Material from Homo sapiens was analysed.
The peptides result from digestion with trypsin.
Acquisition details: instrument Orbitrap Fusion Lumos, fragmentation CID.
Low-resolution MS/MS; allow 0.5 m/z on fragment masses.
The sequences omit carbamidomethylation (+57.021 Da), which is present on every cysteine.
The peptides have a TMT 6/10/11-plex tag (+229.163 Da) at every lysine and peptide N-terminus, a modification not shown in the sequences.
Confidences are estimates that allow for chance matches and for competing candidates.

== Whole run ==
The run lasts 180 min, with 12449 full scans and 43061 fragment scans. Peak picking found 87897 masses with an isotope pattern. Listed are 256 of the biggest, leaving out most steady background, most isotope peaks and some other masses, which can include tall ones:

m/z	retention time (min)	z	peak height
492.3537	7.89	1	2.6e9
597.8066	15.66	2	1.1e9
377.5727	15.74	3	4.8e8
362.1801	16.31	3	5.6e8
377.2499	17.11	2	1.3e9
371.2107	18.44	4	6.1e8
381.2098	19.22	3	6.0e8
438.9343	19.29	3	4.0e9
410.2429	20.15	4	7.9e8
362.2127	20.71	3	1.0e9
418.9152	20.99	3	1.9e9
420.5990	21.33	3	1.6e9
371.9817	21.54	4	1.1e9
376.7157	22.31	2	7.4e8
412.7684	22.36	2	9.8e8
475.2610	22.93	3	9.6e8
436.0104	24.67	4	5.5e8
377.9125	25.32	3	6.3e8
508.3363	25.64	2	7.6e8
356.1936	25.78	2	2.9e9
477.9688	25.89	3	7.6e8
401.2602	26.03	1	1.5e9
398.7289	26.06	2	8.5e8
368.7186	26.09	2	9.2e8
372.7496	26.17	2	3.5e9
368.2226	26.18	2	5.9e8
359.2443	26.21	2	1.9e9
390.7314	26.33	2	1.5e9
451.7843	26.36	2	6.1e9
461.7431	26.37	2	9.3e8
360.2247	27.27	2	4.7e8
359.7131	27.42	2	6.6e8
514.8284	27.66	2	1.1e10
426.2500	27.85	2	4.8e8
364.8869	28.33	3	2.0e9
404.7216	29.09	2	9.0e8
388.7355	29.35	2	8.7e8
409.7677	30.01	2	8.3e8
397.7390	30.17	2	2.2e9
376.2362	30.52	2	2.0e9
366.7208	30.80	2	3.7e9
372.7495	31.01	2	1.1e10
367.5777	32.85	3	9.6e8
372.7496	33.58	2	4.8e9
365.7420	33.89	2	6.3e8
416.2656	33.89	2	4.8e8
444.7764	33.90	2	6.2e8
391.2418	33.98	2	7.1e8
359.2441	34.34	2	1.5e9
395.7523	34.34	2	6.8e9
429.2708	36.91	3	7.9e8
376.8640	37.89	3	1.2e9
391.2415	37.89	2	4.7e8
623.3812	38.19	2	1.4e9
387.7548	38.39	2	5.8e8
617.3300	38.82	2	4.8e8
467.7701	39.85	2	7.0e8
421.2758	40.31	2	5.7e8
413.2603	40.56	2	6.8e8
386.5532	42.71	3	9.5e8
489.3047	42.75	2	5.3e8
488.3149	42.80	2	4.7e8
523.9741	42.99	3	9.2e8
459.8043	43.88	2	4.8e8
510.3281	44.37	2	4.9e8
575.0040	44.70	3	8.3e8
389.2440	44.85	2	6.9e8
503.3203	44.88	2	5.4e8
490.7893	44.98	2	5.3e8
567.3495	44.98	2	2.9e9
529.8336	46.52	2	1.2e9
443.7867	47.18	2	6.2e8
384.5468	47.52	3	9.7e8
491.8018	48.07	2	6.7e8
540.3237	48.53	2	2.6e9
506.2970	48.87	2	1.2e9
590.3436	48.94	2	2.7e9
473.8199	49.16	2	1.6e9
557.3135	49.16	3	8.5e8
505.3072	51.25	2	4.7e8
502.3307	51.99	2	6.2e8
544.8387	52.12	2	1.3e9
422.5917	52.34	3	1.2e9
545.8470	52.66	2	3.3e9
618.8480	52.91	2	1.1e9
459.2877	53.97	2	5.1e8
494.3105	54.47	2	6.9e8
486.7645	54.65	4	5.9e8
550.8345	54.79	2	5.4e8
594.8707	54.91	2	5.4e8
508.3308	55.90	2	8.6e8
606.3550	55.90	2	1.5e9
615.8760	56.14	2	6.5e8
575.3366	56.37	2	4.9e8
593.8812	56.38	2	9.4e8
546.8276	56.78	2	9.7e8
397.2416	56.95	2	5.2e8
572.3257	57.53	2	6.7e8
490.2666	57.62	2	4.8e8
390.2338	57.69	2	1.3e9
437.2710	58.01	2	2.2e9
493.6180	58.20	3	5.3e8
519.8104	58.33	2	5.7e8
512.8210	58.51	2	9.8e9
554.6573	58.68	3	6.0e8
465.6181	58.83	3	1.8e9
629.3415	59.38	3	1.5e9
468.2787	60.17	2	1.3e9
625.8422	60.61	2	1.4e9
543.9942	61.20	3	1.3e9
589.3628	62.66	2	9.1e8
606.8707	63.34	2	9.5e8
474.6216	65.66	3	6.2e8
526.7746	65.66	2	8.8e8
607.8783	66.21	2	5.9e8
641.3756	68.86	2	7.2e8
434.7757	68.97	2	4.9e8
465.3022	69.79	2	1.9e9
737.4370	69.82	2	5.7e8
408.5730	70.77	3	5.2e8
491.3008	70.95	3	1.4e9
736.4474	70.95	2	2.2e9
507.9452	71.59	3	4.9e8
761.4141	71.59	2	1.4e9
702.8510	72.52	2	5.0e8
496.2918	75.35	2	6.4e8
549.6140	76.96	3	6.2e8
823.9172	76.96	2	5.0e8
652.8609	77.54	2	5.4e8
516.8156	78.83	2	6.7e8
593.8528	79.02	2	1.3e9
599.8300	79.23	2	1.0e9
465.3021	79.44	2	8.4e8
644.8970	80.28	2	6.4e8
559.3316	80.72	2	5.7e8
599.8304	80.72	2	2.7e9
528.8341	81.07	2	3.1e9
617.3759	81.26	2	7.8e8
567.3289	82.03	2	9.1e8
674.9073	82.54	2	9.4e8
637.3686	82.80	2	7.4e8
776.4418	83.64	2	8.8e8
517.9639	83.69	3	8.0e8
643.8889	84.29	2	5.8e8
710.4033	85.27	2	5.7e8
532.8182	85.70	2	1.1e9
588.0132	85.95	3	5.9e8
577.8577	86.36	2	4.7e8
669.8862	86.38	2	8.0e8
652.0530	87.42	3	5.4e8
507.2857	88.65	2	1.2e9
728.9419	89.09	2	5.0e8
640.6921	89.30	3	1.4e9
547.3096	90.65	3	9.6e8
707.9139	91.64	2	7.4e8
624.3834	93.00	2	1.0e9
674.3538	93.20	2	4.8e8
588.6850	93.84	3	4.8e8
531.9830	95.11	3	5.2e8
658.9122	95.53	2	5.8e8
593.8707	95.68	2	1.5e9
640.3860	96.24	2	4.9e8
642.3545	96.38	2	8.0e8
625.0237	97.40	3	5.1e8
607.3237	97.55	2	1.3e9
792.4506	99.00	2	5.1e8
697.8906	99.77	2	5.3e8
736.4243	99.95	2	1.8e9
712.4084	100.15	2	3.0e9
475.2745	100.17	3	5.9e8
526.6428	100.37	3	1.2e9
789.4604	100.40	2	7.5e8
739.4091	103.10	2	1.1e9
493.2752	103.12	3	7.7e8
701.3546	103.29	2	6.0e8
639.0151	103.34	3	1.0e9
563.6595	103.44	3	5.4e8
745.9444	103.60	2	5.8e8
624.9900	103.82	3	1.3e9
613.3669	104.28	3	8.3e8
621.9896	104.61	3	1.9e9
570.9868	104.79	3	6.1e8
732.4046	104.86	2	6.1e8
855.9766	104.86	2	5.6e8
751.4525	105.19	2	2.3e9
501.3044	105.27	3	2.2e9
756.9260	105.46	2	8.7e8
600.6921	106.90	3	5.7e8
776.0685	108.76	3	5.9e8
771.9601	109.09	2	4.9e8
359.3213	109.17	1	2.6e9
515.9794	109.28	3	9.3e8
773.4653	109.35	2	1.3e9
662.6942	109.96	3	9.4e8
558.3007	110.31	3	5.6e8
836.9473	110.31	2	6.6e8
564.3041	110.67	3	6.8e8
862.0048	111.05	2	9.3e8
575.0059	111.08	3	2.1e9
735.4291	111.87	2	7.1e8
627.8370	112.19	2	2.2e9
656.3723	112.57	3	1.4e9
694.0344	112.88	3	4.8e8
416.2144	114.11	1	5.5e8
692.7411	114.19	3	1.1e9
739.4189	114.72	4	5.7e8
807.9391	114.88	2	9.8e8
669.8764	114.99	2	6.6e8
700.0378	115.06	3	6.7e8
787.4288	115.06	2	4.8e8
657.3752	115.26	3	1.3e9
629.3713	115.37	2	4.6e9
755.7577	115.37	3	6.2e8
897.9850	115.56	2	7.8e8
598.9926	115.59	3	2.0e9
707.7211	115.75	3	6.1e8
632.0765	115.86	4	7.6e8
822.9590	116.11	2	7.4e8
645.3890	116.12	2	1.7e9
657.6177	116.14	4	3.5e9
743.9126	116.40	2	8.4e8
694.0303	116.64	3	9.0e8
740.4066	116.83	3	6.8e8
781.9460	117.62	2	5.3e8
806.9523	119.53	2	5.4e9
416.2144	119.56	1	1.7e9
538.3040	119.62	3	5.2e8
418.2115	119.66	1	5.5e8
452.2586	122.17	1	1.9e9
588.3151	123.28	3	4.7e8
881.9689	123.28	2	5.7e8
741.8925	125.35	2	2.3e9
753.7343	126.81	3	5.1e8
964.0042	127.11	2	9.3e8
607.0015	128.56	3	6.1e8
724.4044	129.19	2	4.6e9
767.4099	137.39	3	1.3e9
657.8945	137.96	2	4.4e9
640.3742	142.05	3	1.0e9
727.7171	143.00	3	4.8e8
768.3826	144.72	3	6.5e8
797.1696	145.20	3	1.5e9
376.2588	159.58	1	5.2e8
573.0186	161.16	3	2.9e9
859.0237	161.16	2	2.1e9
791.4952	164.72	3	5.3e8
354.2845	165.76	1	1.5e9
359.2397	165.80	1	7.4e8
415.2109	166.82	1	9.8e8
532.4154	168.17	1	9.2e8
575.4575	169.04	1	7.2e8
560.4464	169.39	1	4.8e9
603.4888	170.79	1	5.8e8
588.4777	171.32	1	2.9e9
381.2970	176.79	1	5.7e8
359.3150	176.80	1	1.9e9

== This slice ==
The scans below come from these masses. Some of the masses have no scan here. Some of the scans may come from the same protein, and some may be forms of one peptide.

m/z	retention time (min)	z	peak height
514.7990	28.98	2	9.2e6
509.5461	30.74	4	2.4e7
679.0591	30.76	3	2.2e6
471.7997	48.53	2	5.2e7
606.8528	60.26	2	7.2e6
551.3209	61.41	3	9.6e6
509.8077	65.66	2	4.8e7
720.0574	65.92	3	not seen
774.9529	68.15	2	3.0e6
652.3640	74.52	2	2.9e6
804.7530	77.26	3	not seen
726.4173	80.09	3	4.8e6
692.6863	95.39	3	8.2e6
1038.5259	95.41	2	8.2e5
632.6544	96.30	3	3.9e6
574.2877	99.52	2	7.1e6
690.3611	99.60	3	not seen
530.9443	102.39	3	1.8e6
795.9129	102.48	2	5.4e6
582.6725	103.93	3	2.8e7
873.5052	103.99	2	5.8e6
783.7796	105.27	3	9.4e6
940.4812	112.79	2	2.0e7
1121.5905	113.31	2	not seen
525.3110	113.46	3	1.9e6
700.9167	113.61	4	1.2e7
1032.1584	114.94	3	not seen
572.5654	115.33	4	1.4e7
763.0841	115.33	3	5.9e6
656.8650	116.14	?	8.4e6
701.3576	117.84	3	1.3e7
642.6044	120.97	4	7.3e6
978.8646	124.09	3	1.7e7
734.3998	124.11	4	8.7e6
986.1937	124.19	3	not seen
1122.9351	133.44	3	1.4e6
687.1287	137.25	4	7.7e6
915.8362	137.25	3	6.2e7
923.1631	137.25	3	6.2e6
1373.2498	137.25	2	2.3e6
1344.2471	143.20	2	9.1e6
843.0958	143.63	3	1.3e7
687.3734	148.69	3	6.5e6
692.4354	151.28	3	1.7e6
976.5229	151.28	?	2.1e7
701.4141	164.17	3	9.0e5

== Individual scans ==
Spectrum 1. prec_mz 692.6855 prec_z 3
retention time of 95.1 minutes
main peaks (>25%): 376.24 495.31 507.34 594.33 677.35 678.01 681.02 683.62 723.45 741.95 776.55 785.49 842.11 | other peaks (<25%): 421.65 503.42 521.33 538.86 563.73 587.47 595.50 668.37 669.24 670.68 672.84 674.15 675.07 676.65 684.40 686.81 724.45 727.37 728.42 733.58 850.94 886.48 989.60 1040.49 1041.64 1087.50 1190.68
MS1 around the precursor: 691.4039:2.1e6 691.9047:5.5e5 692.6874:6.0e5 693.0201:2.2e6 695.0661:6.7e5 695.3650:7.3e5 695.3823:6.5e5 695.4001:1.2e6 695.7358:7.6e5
Candidate peptides:
1. TATPQNFSNYESMK | 99%
Protein: Acyl-coenzyme A synthetase ACSM3, mitochondrial (ACSM3, Q53FZ2)
Peak labels:
  376.24 y1+
  507.34 y2+
  594.33 y3+
  723.45 y4+
  886.48 y5+
  1087.50 y7+
  675.07 y9++
  503.42 b3+
  989.60 b7+
  495.31 b7++
  538.86 b8++
  1190.68 b9+
  677.35 b10++
  741.95 b11++
  785.49 b12++
  850.94 b13++
  668.37 b10-H2O++
  776.55 b12-H2O++
  842.11 b13-H2O++
  686.81 parent-H2O+++
  595.50 y3+ M+1
  724.45 y4+ M+1

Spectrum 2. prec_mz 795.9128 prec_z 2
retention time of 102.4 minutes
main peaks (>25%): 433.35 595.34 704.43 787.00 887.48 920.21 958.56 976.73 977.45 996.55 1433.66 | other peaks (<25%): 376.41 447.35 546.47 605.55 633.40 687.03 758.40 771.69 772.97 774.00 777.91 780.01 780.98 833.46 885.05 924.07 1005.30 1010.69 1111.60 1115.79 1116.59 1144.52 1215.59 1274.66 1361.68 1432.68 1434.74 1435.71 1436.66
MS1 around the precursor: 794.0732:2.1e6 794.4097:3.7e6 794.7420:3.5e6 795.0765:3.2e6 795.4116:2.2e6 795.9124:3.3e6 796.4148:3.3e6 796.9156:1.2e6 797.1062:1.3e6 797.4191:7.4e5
Candidate peptides:
1. SYDYEAWAK | 99%
Protein: RNA polymerase II-associated protein 3 (RPAP3, Q9H6T3)
Peak labels:
  376.41 y1+
  447.35 y2+
  633.40 y3+
  704.43 y4+
  833.46 y5+
  996.55 y6+
  1111.60 y7+
  1274.66 y8+
  595.34 b3+
  758.40 b4+
  887.48 b5+
  958.56 b6+
  1144.52 b7+
  1215.59 b8+
  1116.59 a7+
  787.00 parent-H2O++

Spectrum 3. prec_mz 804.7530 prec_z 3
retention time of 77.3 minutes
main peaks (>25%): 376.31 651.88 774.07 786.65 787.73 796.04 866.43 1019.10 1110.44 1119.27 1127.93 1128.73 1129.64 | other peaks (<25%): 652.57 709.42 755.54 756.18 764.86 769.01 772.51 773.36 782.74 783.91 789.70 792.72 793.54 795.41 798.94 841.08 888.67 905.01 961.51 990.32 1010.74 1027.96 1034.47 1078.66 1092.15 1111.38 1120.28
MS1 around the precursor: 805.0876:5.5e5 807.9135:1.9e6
Candidate peptides:
1. DYENDEDVNKQLDK | 99%
Protein: Trafficking protein particle complex subunit 3 (TRAPPC3, O43617)
Peak labels:
  376.31 y1+
  651.88 y7++
  709.42 y8++
  774.07 y9++
  888.67 y11++
  1034.47 y13++
  866.43 b5+
  1110.44 b7+
  841.08 b10++
  905.01 b11++
  961.51 b12++
  1019.10 b13++
  798.94 parent-H2O+++
  1111.38 b7+ M+1

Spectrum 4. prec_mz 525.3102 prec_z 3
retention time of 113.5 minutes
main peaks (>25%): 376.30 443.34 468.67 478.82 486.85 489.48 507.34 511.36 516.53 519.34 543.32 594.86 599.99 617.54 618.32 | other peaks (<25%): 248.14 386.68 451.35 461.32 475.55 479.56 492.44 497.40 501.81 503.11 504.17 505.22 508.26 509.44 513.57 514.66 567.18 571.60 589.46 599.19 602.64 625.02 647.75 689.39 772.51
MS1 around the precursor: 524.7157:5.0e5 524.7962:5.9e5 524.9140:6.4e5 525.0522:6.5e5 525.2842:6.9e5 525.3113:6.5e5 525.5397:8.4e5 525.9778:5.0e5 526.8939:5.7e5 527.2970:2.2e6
Candidate peptides:
1. GVAGCPNSLIK | 85%
Protein: Isoform 5 of E3 ubiquitin-protein ligase parkin (PRKN, O60260-5)
Peak labels:
  376.30 y1+
  489.48 y2+
  602.64 y3+
  689.39 y4+
  594.86 y9++
  443.34 b7++
  486.85 b8++
  543.32 b9++
  599.99 b10++

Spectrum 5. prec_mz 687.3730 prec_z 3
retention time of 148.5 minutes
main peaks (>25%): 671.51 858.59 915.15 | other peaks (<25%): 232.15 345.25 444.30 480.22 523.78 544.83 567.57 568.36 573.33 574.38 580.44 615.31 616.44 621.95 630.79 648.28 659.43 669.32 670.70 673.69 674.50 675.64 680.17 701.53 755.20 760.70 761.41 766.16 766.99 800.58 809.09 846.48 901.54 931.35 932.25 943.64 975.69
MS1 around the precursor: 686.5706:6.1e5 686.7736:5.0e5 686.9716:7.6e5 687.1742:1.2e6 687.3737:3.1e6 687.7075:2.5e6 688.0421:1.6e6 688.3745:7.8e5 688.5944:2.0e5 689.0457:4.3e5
Candidate peptides:
1. AVSTEELEATVQEVLGR | 90%
Protein: Small integral membrane protein 22 (SMIM22, K7EJ46)
Peak labels:
  232.15 y2+
  345.25 y3+
  444.30 y4+
  573.33 y5+
  701.53 y6+
  901.54 y8+
  846.48 b6+
  544.83 b8++
  580.44 b9++
  630.79 b10++
  680.17 b11++
  809.09 b13++
  858.59 b14++
  915.15 b15++
  943.64 b16++
  621.95 b10-H2O++
  671.51 b11-H2O++
  574.38 y5+ M+1

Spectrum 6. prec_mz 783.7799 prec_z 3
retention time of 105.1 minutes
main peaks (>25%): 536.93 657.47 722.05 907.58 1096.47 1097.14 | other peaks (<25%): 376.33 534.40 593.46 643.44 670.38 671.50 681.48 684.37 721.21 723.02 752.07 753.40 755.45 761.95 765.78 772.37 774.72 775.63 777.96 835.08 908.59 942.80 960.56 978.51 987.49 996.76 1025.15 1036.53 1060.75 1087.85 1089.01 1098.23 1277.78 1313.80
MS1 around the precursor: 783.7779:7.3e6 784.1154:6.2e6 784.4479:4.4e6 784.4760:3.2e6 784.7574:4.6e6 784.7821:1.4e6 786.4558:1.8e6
Candidate peptides:
1. AELGKDLQEPEFSAK | 99%
Protein: Histamine N-methyltransferase (HNMT, P50135)
Peak labels:
  376.33 y1+
  534.40 y3+
  681.48 y4+
  907.58 y6+
  1036.53 y7+
  1277.78 y9+
  960.56 y13++
  1025.15 y14++
  536.93 b6++
  593.46 b7++
  1313.80 b8+
  657.47 b8++
  722.05 b9++
  835.08 b11++
  987.49 b14++
  978.51 b14-H2O++
  777.96 parent-H2O+++

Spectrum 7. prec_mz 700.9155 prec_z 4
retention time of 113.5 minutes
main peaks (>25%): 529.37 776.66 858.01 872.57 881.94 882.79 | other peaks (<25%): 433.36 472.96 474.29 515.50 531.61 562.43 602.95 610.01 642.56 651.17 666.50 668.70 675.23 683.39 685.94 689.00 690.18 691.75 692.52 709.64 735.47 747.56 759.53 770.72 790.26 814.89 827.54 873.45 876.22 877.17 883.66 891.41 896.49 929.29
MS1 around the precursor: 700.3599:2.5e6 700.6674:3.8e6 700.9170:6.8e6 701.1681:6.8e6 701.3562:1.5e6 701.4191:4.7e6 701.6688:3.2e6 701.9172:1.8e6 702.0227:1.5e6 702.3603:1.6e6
Candidate peptides:
1. EDLKLPEGELGKEIEGK | 99%
Protein: Eukaryotic translation initiation factor 5A-2 (EIF5A2, Q9GZV4)
Peak labels:
  433.36 y2+
  562.43 y3+
  675.23 y4+
  610.01 y7++
  759.53 y10++
  872.57 y12++
  929.29 y13++
  776.66 y15+++
  474.29 b2+
  472.96 b4++
  529.37 b5++
  642.56 b7++
  735.47 b9++
  709.64 b13+++
  790.26 b15+++
  666.50 y8++ or b12+++

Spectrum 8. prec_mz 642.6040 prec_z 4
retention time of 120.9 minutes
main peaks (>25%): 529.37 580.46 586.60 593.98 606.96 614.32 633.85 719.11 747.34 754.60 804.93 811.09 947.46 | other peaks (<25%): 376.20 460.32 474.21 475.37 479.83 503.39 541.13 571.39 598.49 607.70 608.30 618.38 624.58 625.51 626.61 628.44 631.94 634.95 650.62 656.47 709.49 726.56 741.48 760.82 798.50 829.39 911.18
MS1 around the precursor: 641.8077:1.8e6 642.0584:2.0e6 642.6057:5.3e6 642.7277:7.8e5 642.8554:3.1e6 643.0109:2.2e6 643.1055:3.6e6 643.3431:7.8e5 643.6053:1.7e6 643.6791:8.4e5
Candidate peptides:
1. EQMEAEIAHLKQENGILR | 99%
Protein: Kinectin (KTN1, Q86UP2)
Peak labels:
  829.39 y7+
  593.98 y8++
  650.62 y9++
  719.11 y10++
  479.83 y10+++
  754.60 y11++
  811.09 y12++
  911.18 y14++
  618.38 b3+
  747.34 b4+
  947.46 b6+
  580.46 b11+++

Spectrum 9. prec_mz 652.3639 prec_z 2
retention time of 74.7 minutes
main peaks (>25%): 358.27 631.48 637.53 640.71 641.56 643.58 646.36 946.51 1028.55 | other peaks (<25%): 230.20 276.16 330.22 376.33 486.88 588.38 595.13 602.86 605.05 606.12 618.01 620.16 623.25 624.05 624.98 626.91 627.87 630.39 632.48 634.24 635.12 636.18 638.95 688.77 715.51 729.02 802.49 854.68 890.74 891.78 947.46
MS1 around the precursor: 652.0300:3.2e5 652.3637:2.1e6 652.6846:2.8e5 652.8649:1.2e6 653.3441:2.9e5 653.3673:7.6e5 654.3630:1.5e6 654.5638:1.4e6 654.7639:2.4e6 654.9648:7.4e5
Candidate peptides:
1. QPLFSPETR | 90%
Protein: Protein FAM110A (FAM110A, Q9BQ89)
Peak labels:
  276.16 y2+
  946.51 y8+
  358.27 b1+
  715.51 b4+
  802.49 b5+
  1028.55 b7+
  330.22 a1+
  643.58 parent-H2O++
  947.46 y8+ M+1

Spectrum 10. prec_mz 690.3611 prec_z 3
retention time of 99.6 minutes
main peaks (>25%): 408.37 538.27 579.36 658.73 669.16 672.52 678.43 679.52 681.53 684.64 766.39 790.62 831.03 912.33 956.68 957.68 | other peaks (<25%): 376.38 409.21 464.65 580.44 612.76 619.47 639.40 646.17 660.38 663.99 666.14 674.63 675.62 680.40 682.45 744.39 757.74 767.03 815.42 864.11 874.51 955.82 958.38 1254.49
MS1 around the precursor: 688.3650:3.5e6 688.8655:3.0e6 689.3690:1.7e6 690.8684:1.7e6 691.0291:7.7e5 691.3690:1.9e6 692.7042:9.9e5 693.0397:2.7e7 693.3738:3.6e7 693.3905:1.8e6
Candidate peptides:
1. IKDINDQMDESFR | 99%
Protein: Pleckstrin homology-like domain family B member 2 (PHLDB2, Q86SQ0)
Peak labels:
  538.27 y4+
  912.33 y7+
  1254.49 y10+
  864.11 y12++
  815.42 b3+
  408.37 b3++
  464.65 b4++
  579.36 b6++
  766.39 b9++
  831.03 b10++
  874.51 b11++
  672.52 a2+
  684.64 parent-H2O+++

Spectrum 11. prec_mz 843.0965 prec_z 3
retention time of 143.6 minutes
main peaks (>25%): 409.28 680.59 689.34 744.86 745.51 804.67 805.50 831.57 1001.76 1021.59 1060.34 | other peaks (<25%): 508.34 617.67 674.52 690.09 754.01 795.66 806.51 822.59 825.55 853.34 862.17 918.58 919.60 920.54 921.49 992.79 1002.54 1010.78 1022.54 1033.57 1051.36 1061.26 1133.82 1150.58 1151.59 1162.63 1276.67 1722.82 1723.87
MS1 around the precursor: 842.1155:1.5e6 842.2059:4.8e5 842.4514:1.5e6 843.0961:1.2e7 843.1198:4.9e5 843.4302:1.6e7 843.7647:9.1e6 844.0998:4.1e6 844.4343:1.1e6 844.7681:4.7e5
Candidate peptides:
1. ALLDYLDENTETDPSLVFSR | 99%
Protein: Nipped-B-like protein (NIPBL, Q6KC79)
Peak labels:
  409.28 y3+
  508.34 y4+
  920.54 y8+
  1021.59 y9+
  1150.58 y10+
  918.58 b6+
  1033.57 b7+
  1162.63 b8+
  1276.67 b9+
  689.34 b10++
  754.01 b11++
  804.67 b12++
  1010.78 b16++
  1060.34 b17++
  1133.82 b18++
  674.52 y12-H2O++
  680.59 b10-H2O++
  744.86 b11-H2O++
  795.66 b12-H2O++
  1001.76 b16-H2O++
  1051.36 b17-H2O++
  805.50 y7+ or b5+
  862.17 y15++ or b13++
  1722.82 y15+ or b13+
  919.60 b6+ M+1
  921.49 y8+ M+1
  1022.54 y9+ M+1
  1151.59 y10+ M+1

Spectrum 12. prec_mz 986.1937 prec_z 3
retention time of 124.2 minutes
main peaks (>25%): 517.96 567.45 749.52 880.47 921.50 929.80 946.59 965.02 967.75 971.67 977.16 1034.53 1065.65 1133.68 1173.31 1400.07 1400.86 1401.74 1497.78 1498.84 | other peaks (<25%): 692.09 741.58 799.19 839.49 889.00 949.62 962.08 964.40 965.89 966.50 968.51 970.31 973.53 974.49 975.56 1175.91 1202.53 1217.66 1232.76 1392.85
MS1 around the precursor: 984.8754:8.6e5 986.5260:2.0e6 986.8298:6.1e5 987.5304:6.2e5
Candidate peptides:
1. STTSGEELVVQVPVVDVQSNNFK and a sodium ion in place of a proton (+21.982 Da), position not fixed by the fragments | 90%
Protein: Target of EGR1 protein 1 (TOE1, Q96GM8)
Peak labels:
  966.50 y6+
  1065.65 y7+
  1202.53 y8+
  1400.86 y10+
  1497.78 y11+
  749.52 y11++
  799.19 y12++
  962.08 y15++
  921.50 b7+
  1034.53 b8+
  517.96 b8++
  1133.68 b9+
  567.45 b9++
  1232.76 b10+
  946.59 b16++
  1217.66 b21++
  949.62 y6-NH3+
  1401.74 y10+ M+1
  1498.84 y11+ M+1

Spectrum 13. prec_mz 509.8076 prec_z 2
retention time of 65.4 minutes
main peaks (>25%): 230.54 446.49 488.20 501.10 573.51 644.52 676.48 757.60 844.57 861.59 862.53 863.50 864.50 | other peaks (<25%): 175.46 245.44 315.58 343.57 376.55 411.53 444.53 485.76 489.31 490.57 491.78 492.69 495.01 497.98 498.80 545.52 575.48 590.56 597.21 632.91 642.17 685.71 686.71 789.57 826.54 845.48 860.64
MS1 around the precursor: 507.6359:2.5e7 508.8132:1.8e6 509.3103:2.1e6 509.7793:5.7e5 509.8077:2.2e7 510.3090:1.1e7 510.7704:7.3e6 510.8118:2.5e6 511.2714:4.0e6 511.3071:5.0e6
Candidate peptides:
1. ITEALSR | 99%
Protein: D-2-hydroxyglutarate dehydrogenase, mitochondrial (D2HGDH, Q8N465)
Peak labels:
  175.46 y1+
  446.49 y4+
  575.48 y5+
  676.48 y6+
  343.57 b1+
  444.53 b2+
  573.51 b3+
  644.52 b4+
  757.60 b5+
  844.57 b6+
  826.54 b6-H2O+
  315.58 a1+
  545.52 a3+
  501.10 parent-H2O++
  845.48 b6+ M+1

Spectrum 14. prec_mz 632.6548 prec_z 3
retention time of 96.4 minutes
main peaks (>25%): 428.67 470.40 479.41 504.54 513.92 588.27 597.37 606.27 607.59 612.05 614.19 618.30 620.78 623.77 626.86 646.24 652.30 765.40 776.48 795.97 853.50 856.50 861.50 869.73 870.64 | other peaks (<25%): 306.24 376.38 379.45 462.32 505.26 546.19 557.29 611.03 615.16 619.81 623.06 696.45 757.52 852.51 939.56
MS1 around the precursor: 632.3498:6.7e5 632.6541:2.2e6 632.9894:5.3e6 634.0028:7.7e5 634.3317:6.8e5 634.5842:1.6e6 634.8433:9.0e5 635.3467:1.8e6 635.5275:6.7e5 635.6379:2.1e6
Candidate peptides:
1. EQQAAVTSSIM(ox)QAMR | 99%
Protein: Enhancer of mRNA-decapping protein 4 (EDC4, Q6P2E9)
Peak labels:
  306.24 y2+
  505.26 y4+
  652.30 y5+
  765.40 y6+
  852.51 y7+
  939.56 y8+
  606.27 y11++
  757.52 b5+
  379.45 b5++
  856.50 b6+
  479.41 b7++
  623.06 b10++
  795.97 b13++
  861.50 b14++
  513.92 b8-H2O++
  557.29 b9-H2O++
  470.40 y8++ or b7-H2O++
  696.45 b11++ or y13-H2O++
  626.86 parent-H2O+++

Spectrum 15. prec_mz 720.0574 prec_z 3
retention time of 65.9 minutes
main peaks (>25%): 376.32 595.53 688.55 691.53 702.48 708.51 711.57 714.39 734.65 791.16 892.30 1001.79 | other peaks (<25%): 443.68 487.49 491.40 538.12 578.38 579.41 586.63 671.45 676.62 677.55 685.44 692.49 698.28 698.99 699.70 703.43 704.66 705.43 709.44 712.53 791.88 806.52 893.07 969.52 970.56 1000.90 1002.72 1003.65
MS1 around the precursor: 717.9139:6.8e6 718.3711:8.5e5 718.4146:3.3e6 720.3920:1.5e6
Candidate peptides:
1. KNNASTDYDLSDK | 99%
Protein: Large ribosomal subunit protein uL3 (RPL3, P39023)
Peak labels:
  376.32 y1+
  491.40 y2+
  578.38 y3+
  691.53 y4+
  806.52 y5+
  969.52 y6+
  487.49 b5++
  538.12 b6++
  595.53 b7++
  734.65 b9++
  791.16 b10++
  892.30 b12++
  714.39 parent-H2O+++
  579.41 y3+ M+1
  692.49 y4+ M+1
  970.56 y6+ M+1

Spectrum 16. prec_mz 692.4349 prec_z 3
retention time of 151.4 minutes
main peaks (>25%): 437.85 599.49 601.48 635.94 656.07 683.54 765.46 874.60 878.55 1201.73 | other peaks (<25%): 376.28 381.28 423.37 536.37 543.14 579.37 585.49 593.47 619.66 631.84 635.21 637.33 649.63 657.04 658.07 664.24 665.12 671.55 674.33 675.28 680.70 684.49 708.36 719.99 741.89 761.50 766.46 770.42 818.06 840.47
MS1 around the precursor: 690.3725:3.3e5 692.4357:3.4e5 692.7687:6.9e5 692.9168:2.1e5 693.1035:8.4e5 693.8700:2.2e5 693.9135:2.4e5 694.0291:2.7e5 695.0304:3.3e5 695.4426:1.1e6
Candidate peptides:
1. LLHPALPLLLGATLTFR | 99%
Protein: TLC domain-containing protein 1 (TLCD1, Q96CP7)
Peak labels:
  423.37 y3+
  536.37 y4+
  637.33 y5+
  708.36 y6+
  765.46 y7+
  878.55 y8+
  1201.73 y11+
  601.48 y11++
  741.89 y14++
  593.47 b3+
  761.50 b5+
  381.28 b5++
  874.60 b6+
  437.85 b6++
  543.14 b8++
  599.49 b9++
  656.07 b10++
  719.99 b12++
  770.42 b13++
  818.06 b14-H2O++
  766.46 y7+ M+1

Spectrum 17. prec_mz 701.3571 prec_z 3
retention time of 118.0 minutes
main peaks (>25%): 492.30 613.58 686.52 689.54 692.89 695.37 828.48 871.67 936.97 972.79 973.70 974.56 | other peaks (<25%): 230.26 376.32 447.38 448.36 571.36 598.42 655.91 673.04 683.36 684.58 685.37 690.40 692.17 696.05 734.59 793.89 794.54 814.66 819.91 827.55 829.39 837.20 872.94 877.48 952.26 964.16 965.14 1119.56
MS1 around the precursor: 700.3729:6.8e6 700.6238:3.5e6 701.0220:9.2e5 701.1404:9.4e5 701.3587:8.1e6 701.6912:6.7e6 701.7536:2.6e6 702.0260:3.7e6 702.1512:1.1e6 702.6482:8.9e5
Candidate peptides: no confident match

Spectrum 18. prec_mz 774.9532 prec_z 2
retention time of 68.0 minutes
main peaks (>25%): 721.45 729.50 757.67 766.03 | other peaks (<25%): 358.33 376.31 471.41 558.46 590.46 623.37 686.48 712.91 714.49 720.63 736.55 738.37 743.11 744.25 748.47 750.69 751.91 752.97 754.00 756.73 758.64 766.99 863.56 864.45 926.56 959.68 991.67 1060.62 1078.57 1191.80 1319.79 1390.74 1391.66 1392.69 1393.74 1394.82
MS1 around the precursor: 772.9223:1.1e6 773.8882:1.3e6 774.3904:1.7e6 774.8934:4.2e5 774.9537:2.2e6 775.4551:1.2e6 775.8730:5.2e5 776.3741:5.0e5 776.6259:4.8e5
Candidate peptides:
1. QLSGAGSETLK | 99%
Protein: Iron-sulfur cluster transfer protein NUBPL (NUBPL, Q8TB37)
Peak labels:
  376.31 y1+
  590.46 y3+
  863.56 y6+
  991.67 y8+
  1078.57 y9+
  1191.80 y10+
  358.33 b1+
  471.41 b2+
  558.46 b3+
  686.48 b5+
  959.68 b8+
  766.03 parent-H2O++

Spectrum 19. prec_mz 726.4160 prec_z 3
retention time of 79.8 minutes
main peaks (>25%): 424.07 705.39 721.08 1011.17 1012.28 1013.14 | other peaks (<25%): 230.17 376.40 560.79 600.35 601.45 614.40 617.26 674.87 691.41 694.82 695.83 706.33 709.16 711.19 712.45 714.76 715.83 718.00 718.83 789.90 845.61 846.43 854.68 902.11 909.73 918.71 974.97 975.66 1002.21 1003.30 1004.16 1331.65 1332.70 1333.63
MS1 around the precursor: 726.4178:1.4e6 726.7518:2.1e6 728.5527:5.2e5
Candidate peptides:
1. LQEESQNASDKLK | 90%
Protein: Signal-induced proliferation-associated 1-like protein 1 (SIPA1L1, O43166)
Peak labels:
  376.40 y1+
  424.07 y3++
  560.79 y6++
  617.26 y7++
  789.90 y10++
  600.35 b3+
  1331.65 b10+
  712.45 b4-NH3+

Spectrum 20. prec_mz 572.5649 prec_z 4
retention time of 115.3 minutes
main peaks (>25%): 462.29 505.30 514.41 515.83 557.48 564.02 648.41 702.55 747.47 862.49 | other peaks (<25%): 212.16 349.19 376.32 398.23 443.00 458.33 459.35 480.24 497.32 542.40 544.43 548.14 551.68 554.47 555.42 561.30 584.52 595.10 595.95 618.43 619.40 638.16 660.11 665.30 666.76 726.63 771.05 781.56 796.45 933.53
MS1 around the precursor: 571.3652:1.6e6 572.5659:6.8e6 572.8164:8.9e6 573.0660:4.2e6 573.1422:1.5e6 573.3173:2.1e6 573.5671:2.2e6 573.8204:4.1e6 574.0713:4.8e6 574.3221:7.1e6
Candidate peptides:
1. LQALANEQAAAAHELEK + a sodium ion in place of a proton (+21.982 Da) (site open) | 90%
Protein: Kinectin (KTN1, Q86UP2)
Peak labels:
  376.32 y1+
  505.30 y2+
  618.43 y3+
  747.47 y4+
  443.00 y5++
  781.56 y12++
  542.40 b3+
  726.63 b5+
  666.76 b11++
  702.55 b12++
  771.05 b13++
  514.41 a3+
  619.40 y3+ M+1

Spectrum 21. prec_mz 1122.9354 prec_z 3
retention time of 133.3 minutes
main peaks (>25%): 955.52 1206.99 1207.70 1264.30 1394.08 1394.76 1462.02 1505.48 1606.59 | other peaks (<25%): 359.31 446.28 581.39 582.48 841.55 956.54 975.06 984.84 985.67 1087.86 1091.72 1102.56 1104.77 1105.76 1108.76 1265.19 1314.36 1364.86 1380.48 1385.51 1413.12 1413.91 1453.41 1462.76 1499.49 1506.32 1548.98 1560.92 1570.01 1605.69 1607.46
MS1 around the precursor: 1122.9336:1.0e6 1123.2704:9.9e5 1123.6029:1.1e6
Candidate peptides:
1. ESPPTVDSTQQPNPLPLRLPEMEPLVPR | 90%
Protein: Pericentriolar material 1 protein (PCM1, Q15154)
Peak labels:
  581.39 y5+
  841.55 y7+
  984.84 y17++
  1206.99 y21++
  1264.30 y22++
  1413.12 y25++
  359.31 b1+
  446.28 b2+
  955.52 b7+
  1394.08 b23++
  582.48 y5+ M+1
  956.54 b7+ M+1

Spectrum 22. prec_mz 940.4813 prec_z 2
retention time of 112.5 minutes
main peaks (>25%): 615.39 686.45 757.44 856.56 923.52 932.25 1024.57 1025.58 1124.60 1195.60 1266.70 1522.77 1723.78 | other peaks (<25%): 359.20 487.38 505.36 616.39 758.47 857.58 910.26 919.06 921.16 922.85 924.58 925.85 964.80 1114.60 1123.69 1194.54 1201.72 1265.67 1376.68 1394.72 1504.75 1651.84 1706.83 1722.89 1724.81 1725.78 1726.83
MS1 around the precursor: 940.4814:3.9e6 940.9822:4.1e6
Compared with scan 14, this peptide measures about 15.99 Da lighter. Recurring here: scan 14's b5+, b6+ and y4+. Moved by the same mass: that scan's y8+ to 923.52.
Candidate peptides:
1. EQQAAVTSSIMQAMR | 99%
Protein: Enhancer of mRNA-decapping protein 4 (EDC4, Q6P2E9)
Peak labels:
  505.36 y4+
  923.52 y8+
  1024.57 y9+
  1123.69 y10+
  1194.54 y11+
  1265.67 y12+
  359.20 b1+
  487.38 b2+
  615.39 b3+
  686.45 b4+
  757.44 b5+
  856.56 b6+
  1376.68 y13-NH3+
  1504.75 y14-NH3+
  1114.60 b9-NH3+
  616.39 b3+ M+1
  758.47 b5+ M+1
  857.58 b6+ M+1
  924.58 y8+ M+1

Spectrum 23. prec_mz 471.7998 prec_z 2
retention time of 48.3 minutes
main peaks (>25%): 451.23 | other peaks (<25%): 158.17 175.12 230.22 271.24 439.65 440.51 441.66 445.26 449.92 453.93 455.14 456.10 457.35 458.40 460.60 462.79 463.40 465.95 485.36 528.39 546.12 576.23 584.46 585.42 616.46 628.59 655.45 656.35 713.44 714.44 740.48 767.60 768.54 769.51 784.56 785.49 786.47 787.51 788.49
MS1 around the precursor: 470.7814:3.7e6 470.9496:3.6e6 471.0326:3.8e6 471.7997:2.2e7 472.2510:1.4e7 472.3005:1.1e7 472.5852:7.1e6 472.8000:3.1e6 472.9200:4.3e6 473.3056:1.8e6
Candidate peptides: not identified

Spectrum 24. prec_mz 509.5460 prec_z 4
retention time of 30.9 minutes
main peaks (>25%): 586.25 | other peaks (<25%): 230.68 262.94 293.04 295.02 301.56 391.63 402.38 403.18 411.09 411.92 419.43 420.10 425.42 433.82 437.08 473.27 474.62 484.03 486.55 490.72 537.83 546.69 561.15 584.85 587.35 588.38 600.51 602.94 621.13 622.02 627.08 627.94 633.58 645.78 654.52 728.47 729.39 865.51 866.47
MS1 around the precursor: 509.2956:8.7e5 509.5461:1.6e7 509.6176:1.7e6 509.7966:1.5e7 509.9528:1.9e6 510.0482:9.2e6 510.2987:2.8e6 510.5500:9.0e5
Candidate peptides:
1. QQNQHPEKPGGK | 99%
Protein: Pericentriolar material 1 protein (PCM1, Q15154)
Peak labels:
  586.25 y7++
  654.52 y8++
  600.51 b3+
  728.47 b4+
  865.51 b5+
  484.03 b8+++
  729.39 b4+ M+1
  866.47 b5+ M+1

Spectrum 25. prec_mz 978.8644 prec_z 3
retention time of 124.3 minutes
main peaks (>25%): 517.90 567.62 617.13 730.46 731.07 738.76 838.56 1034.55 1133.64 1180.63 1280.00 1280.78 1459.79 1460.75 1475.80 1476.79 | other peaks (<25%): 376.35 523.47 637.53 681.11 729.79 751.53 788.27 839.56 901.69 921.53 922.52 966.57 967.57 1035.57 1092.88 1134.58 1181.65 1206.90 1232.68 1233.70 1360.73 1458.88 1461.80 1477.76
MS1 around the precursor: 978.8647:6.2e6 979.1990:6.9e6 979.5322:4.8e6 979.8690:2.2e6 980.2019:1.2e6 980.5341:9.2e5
Compared with scan 12, this peptide measures about 21.99 Da lighter. Shared peaks include scan 12's b7+, b8+, b8++, b9+, b10+ and y6+. Shifted by that mass, divided by the ion's charge: scan 12's b21++ to 1206.90, y8+ to 1180.63, y11+ to 1475.80, y11++ to 738.76, y12++ to 788.27.
Candidate peptides:
1. STTSGEELVVQVPVVDVQSNNFK | 99%
Protein: Target of EGR1 protein 1 (TOE1, Q96GM8)
Peak labels:
  376.35 y1+
  523.47 y2+
  637.53 y3+
  751.53 y4+
  838.56 y5+
  966.57 y6+
  1180.63 y8+
  1475.80 y11+
  738.76 y11++
  788.27 y12++
  901.69 y14++
  921.53 b7+
  1034.55 b8+
  517.90 b8++
  1133.64 b9+
  1232.68 b10+
  1360.73 b11+
  681.11 b11++
  1459.79 b12+
  730.46 b12++
  1092.88 b19++
  1206.90 b21++
  1280.00 b22++
  839.56 y5+ M+1
  922.52 b7+ M+1
  1035.57 b8+ M+1
  1134.58 b9+ M+1
  1181.65 y8+ M+1
  1233.70 b10+ M+1
  1460.75 b12+ M+1
  1476.79 y11+ M+1

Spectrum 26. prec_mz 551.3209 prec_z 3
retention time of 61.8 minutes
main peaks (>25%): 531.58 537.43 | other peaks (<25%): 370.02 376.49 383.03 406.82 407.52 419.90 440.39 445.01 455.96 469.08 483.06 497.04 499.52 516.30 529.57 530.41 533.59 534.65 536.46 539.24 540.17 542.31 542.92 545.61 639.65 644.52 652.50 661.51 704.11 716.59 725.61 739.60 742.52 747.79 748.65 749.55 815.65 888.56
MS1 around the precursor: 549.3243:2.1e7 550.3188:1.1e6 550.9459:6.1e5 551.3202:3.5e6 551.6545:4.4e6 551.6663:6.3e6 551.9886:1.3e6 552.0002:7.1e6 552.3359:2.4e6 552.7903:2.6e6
Candidate peptides:
1. KEGDLIAAQAR and a sodium ion in place of a proton (+21.982 Da), position not fixed by the fragments | 90%
Protein: Prelamin-A/C (LMNA, P02545)
Peak labels:
  516.30 y5+
  742.52 y7+
  440.39 y8++
  469.08 y9++
  716.59 b2+
  455.96 b4++
  704.11 b9++
  739.60 b10++
  545.61 parent-H2O+++

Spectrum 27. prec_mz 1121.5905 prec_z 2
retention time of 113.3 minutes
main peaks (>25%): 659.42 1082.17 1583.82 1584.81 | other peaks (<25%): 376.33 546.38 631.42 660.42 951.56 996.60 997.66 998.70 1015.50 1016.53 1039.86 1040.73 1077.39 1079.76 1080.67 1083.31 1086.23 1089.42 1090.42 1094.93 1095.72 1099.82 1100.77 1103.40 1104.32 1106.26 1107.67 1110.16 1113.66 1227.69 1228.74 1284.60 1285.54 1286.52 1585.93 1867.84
Candidate peptides:
1. DSNIPGSDYINANYIK | 90%
Protein: Tyrosine-protein phosphatase non-receptor type 6 (PTPN6, P29350)
Peak labels:
  376.33 y1+
  951.56 y6+
  1227.69 y8+
  1583.82 y12+
  546.38 b3+
  659.42 b4+
  1015.50 b8+
  631.42 a4+
  660.42 b4+ M+1
  1016.53 b8+ M+1

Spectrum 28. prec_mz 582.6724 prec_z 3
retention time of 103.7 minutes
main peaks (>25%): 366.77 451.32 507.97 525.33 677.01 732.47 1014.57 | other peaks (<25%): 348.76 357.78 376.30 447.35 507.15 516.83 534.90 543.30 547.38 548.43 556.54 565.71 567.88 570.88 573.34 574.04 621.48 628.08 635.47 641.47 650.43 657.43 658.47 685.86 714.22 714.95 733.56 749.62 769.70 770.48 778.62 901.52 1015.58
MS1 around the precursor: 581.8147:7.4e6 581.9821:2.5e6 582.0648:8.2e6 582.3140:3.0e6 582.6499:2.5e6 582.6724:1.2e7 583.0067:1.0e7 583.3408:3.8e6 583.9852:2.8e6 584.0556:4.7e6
Candidate peptides:
1. GSVLEDAIPSTAK | 99%
Protein: Signal-induced proliferation-associated 1-like protein 1 (SIPA1L1, O43166)
Peak labels:
  376.30 y1+
  447.35 y2+
  548.43 y3+
  635.47 y4+
  732.47 y5+
  366.77 y5++
  901.52 b7+
  451.32 b7++
  1014.57 b8+
  507.97 b8++
  556.54 b9++
  650.43 b11++
  685.86 b12++
  547.38 b9-H2O++
  641.47 b11-H2O++
  677.01 b12-H2O++
  733.56 y5+ M+1
  1015.58 b8+ M+1

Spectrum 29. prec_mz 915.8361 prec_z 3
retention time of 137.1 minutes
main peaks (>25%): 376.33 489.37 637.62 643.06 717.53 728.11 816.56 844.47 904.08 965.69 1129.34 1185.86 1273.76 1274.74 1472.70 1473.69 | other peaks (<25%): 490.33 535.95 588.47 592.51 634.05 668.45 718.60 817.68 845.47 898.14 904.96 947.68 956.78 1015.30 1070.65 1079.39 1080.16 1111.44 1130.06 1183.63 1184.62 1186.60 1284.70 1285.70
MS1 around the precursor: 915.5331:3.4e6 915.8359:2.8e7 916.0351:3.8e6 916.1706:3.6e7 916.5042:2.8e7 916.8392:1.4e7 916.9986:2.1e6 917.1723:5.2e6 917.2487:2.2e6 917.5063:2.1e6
Candidate peptides:
1. VEEQEPELTSTPNFVVEVIK | 99%
Protein: Complement component 1 Q subcomponent-binding protein, mitochondrial (C1QBP, Q07021)
Peak labels:
  376.33 y1+
  489.37 y2+
  588.47 y3+
  717.53 y4+
  816.56 y5+
  1273.76 y9+
  637.62 y9++
  1080.16 y17++
  844.47 b5+
  535.95 b7++
  1183.63 b8+
  592.51 b8++
  1284.70 b9+
  643.06 b9++
  1472.70 b11+
  965.69 b15++
  1015.30 b16++
  1079.39 b17++
  1129.34 b18++
  1185.86 b19++
  728.11 b11-H2O++
  956.78 b15-H2O++
  1070.65 b7+ or b17-H2O++
  490.33 y2+ M+1
  718.60 y4+ M+1
  817.68 y5+ M+1
  845.47 b5+ M+1
  1184.62 b8+ M+1
  1274.74 y9+ M+1
  1285.70 b9+ M+1
  1473.69 b11+ M+1

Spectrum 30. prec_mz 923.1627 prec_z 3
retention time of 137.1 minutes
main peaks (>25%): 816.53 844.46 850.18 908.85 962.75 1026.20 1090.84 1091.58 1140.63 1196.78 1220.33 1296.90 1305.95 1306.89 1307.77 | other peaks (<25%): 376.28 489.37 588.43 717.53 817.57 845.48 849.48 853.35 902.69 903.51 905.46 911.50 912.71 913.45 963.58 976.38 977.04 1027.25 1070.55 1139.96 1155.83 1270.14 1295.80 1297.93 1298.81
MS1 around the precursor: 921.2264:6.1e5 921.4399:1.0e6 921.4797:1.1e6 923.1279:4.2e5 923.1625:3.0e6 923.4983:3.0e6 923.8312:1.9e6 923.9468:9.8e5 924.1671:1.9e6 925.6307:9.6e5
Candidate peptides: unknown

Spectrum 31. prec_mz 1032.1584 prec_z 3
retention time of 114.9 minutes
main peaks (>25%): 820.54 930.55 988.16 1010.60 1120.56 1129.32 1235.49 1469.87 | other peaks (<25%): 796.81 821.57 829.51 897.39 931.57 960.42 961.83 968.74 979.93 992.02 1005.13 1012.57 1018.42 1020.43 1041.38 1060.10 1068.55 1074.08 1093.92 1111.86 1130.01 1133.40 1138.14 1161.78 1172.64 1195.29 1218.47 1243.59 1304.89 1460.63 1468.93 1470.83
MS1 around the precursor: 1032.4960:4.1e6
Candidate peptides:
1. GSLSMDQGDDKSNELVMSCPYFR | 99%
Protein: Signal-induced proliferation-associated 1-like protein 1 (SIPA1L1, O43166)
Peak labels:
  829.51 y6+
  960.42 y7+
  1172.64 y9+
  930.55 y13++
  988.16 y14++
  1074.08 y16++
  1138.14 y17++
  1304.89 y20++
  820.54 b6+
  1120.56 b9+
  1235.49 b10+
  796.81 b11++
  897.39 b13++
  961.83 b14++
  1018.42 b15++
  1133.40 b17++
  1460.63 b22++
  1218.47 b10-NH3+
  821.57 b6+ M+1

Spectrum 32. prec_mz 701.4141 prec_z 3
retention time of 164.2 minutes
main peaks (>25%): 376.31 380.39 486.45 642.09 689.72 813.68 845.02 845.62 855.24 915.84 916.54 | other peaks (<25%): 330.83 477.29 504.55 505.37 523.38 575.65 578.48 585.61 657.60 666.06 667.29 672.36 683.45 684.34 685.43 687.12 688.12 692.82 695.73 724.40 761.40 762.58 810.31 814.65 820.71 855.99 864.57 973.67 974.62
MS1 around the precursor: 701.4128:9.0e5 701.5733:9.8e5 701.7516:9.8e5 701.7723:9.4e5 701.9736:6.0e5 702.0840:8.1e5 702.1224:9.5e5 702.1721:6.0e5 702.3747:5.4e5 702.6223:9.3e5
Candidate peptides:
1. FIYVAIAQFIETTK | 90%
Protein: Tyrosine-protein phosphatase non-receptor type 6 (PTPN6, P29350)
Peak labels:
  376.31 y1+
  477.29 y2+
  578.48 y3+
  820.71 y5+
  504.55 b7++
  642.09 b9++
  813.68 b12++
  689.72 b10-H2O++
  695.73 parent-H2O+++

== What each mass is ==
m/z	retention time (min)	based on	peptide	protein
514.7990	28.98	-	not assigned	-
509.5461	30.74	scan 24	QQNQHPEKPGGK	PCM1
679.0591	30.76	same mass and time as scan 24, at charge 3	QQNQHPEKPGGK	PCM1
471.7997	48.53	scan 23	not assigned	-
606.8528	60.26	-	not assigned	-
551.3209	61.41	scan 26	KEGDLIAAQAR with a sodium ion in place of a proton (+21.982 Da); the site is not settled	LMNA
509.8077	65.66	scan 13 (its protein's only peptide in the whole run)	ITEALSR	D2HGDH (rests on one peptide)
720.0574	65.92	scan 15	KNNASTDYDLSDK	RPL3
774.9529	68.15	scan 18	QLSGAGSETLK	NUBPL
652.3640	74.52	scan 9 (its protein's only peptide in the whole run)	QPLFSPETR	FAM110A (rests on one peptide)
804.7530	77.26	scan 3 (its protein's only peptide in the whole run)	DYENDEDVNKQLDK	TRAPPC3 (rests on one peptide)
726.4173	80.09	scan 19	LQEESQNASDKLK	SIPA1L1
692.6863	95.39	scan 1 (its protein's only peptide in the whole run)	TATPQNFSNYESMK	ACSM3 (rests on one peptide)
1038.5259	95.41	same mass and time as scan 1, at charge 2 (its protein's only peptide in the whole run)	TATPQNFSNYESMK	ACSM3 (rests on one peptide)
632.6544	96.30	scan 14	EQQAAVTSSIM(ox)QAMR	EDC4
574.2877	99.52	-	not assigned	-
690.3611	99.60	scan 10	IKDINDQMDESFR	PHLDB2
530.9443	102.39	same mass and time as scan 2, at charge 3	SYDYEAWAK	RPAP3
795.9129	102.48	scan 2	SYDYEAWAK	RPAP3
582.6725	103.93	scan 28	GSVLEDAIPSTAK	SIPA1L1
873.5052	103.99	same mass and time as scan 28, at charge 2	GSVLEDAIPSTAK	SIPA1L1
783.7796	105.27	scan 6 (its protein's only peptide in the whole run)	AELGKDLQEPEFSAK	HNMT (rests on one peptide)
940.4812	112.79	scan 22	EQQAAVTSSIMQAMR	EDC4
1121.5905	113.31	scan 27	DSNIPGSDYINANYIK	PTPN6
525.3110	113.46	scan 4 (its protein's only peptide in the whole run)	GVAGCPNSLIK	PRKN (rests on one peptide)
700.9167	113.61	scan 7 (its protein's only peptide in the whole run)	EDLKLPEGELGKEIEGK	EIF5A2 (rests on one peptide)
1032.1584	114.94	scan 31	GSLSMDQGDDKSNELVMSCPYFR	SIPA1L1
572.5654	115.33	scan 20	LQALANEQAAAAHELEK with a sodium ion in place of a proton (+21.982 Da); the site is not settled	KTN1
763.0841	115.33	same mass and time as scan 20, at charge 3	LQALANEQAAAAHELEK and a sodium ion in place of a proton (+21.982 Da), position not fixed by the fragments	KTN1
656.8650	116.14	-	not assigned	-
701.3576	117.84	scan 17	not assigned	-
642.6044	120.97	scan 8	EQMEAEIAHLKQENGILR	KTN1
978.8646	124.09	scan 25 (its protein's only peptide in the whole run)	STTSGEELVVQVPVVDVQSNNFK	TOE1 (rests on one peptide)
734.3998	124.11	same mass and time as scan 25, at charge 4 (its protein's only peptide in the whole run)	STTSGEELVVQVPVVDVQSNNFK	TOE1 (rests on one peptide)
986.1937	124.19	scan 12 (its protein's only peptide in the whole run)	STTSGEELVVQVPVVDVQSNNFK plus a sodium ion in place of a proton (+21.982 Da), site not determined	TOE1 (rests on one peptide)
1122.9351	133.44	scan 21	ESPPTVDSTQQPNPLPLRLPEMEPLVPR	PCM1
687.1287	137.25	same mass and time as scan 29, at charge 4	VEEQEPELTSTPNFVVEVIK	C1QBP
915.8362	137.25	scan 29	VEEQEPELTSTPNFVVEVIK	C1QBP
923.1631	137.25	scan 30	not assigned	-
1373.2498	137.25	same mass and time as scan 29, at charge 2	VEEQEPELTSTPNFVVEVIK	C1QBP
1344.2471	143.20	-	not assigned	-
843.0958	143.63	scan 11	ALLDYLDENTETDPSLVFSR	NIPBL
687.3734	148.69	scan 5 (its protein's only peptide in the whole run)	AVSTEELEATVQEVLGR	SMIM22 (rests on one peptide)
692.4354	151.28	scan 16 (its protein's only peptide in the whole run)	LLHPALPLLLGATLTFR	TLCD1 (rests on one peptide)
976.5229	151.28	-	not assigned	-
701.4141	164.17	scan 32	FIYVAIAQFIETTK	PTPN6

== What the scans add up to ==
- Scans 8 and 20: 2 peptides of Kinectin (KTN1, Q86UP2). These scans cover residues 413-430 and 654-670 of its 1357 residues.
- Scans 19, 28 and 31: 3 peptides of Signal-induced proliferation-associated 1-like protein 1 (SIPA1L1, O43166). These scans cover residues 396-418, 549-561 and 1779-1791 of its 1804 residues.
- Scans 21 and 24: 2 peptides of Pericentriolar material 1 protein (PCM1, Q15154). These scans cover residues 1085-1096 and 1890-1917 of its 2024 residues.
- Scans 27 and 32: 2 peptides of Tyrosine-protein phosphatase non-receptor type 6 (PTPN6, P29350). These scans cover residues 293-308 and 507-520 of its 595 residues.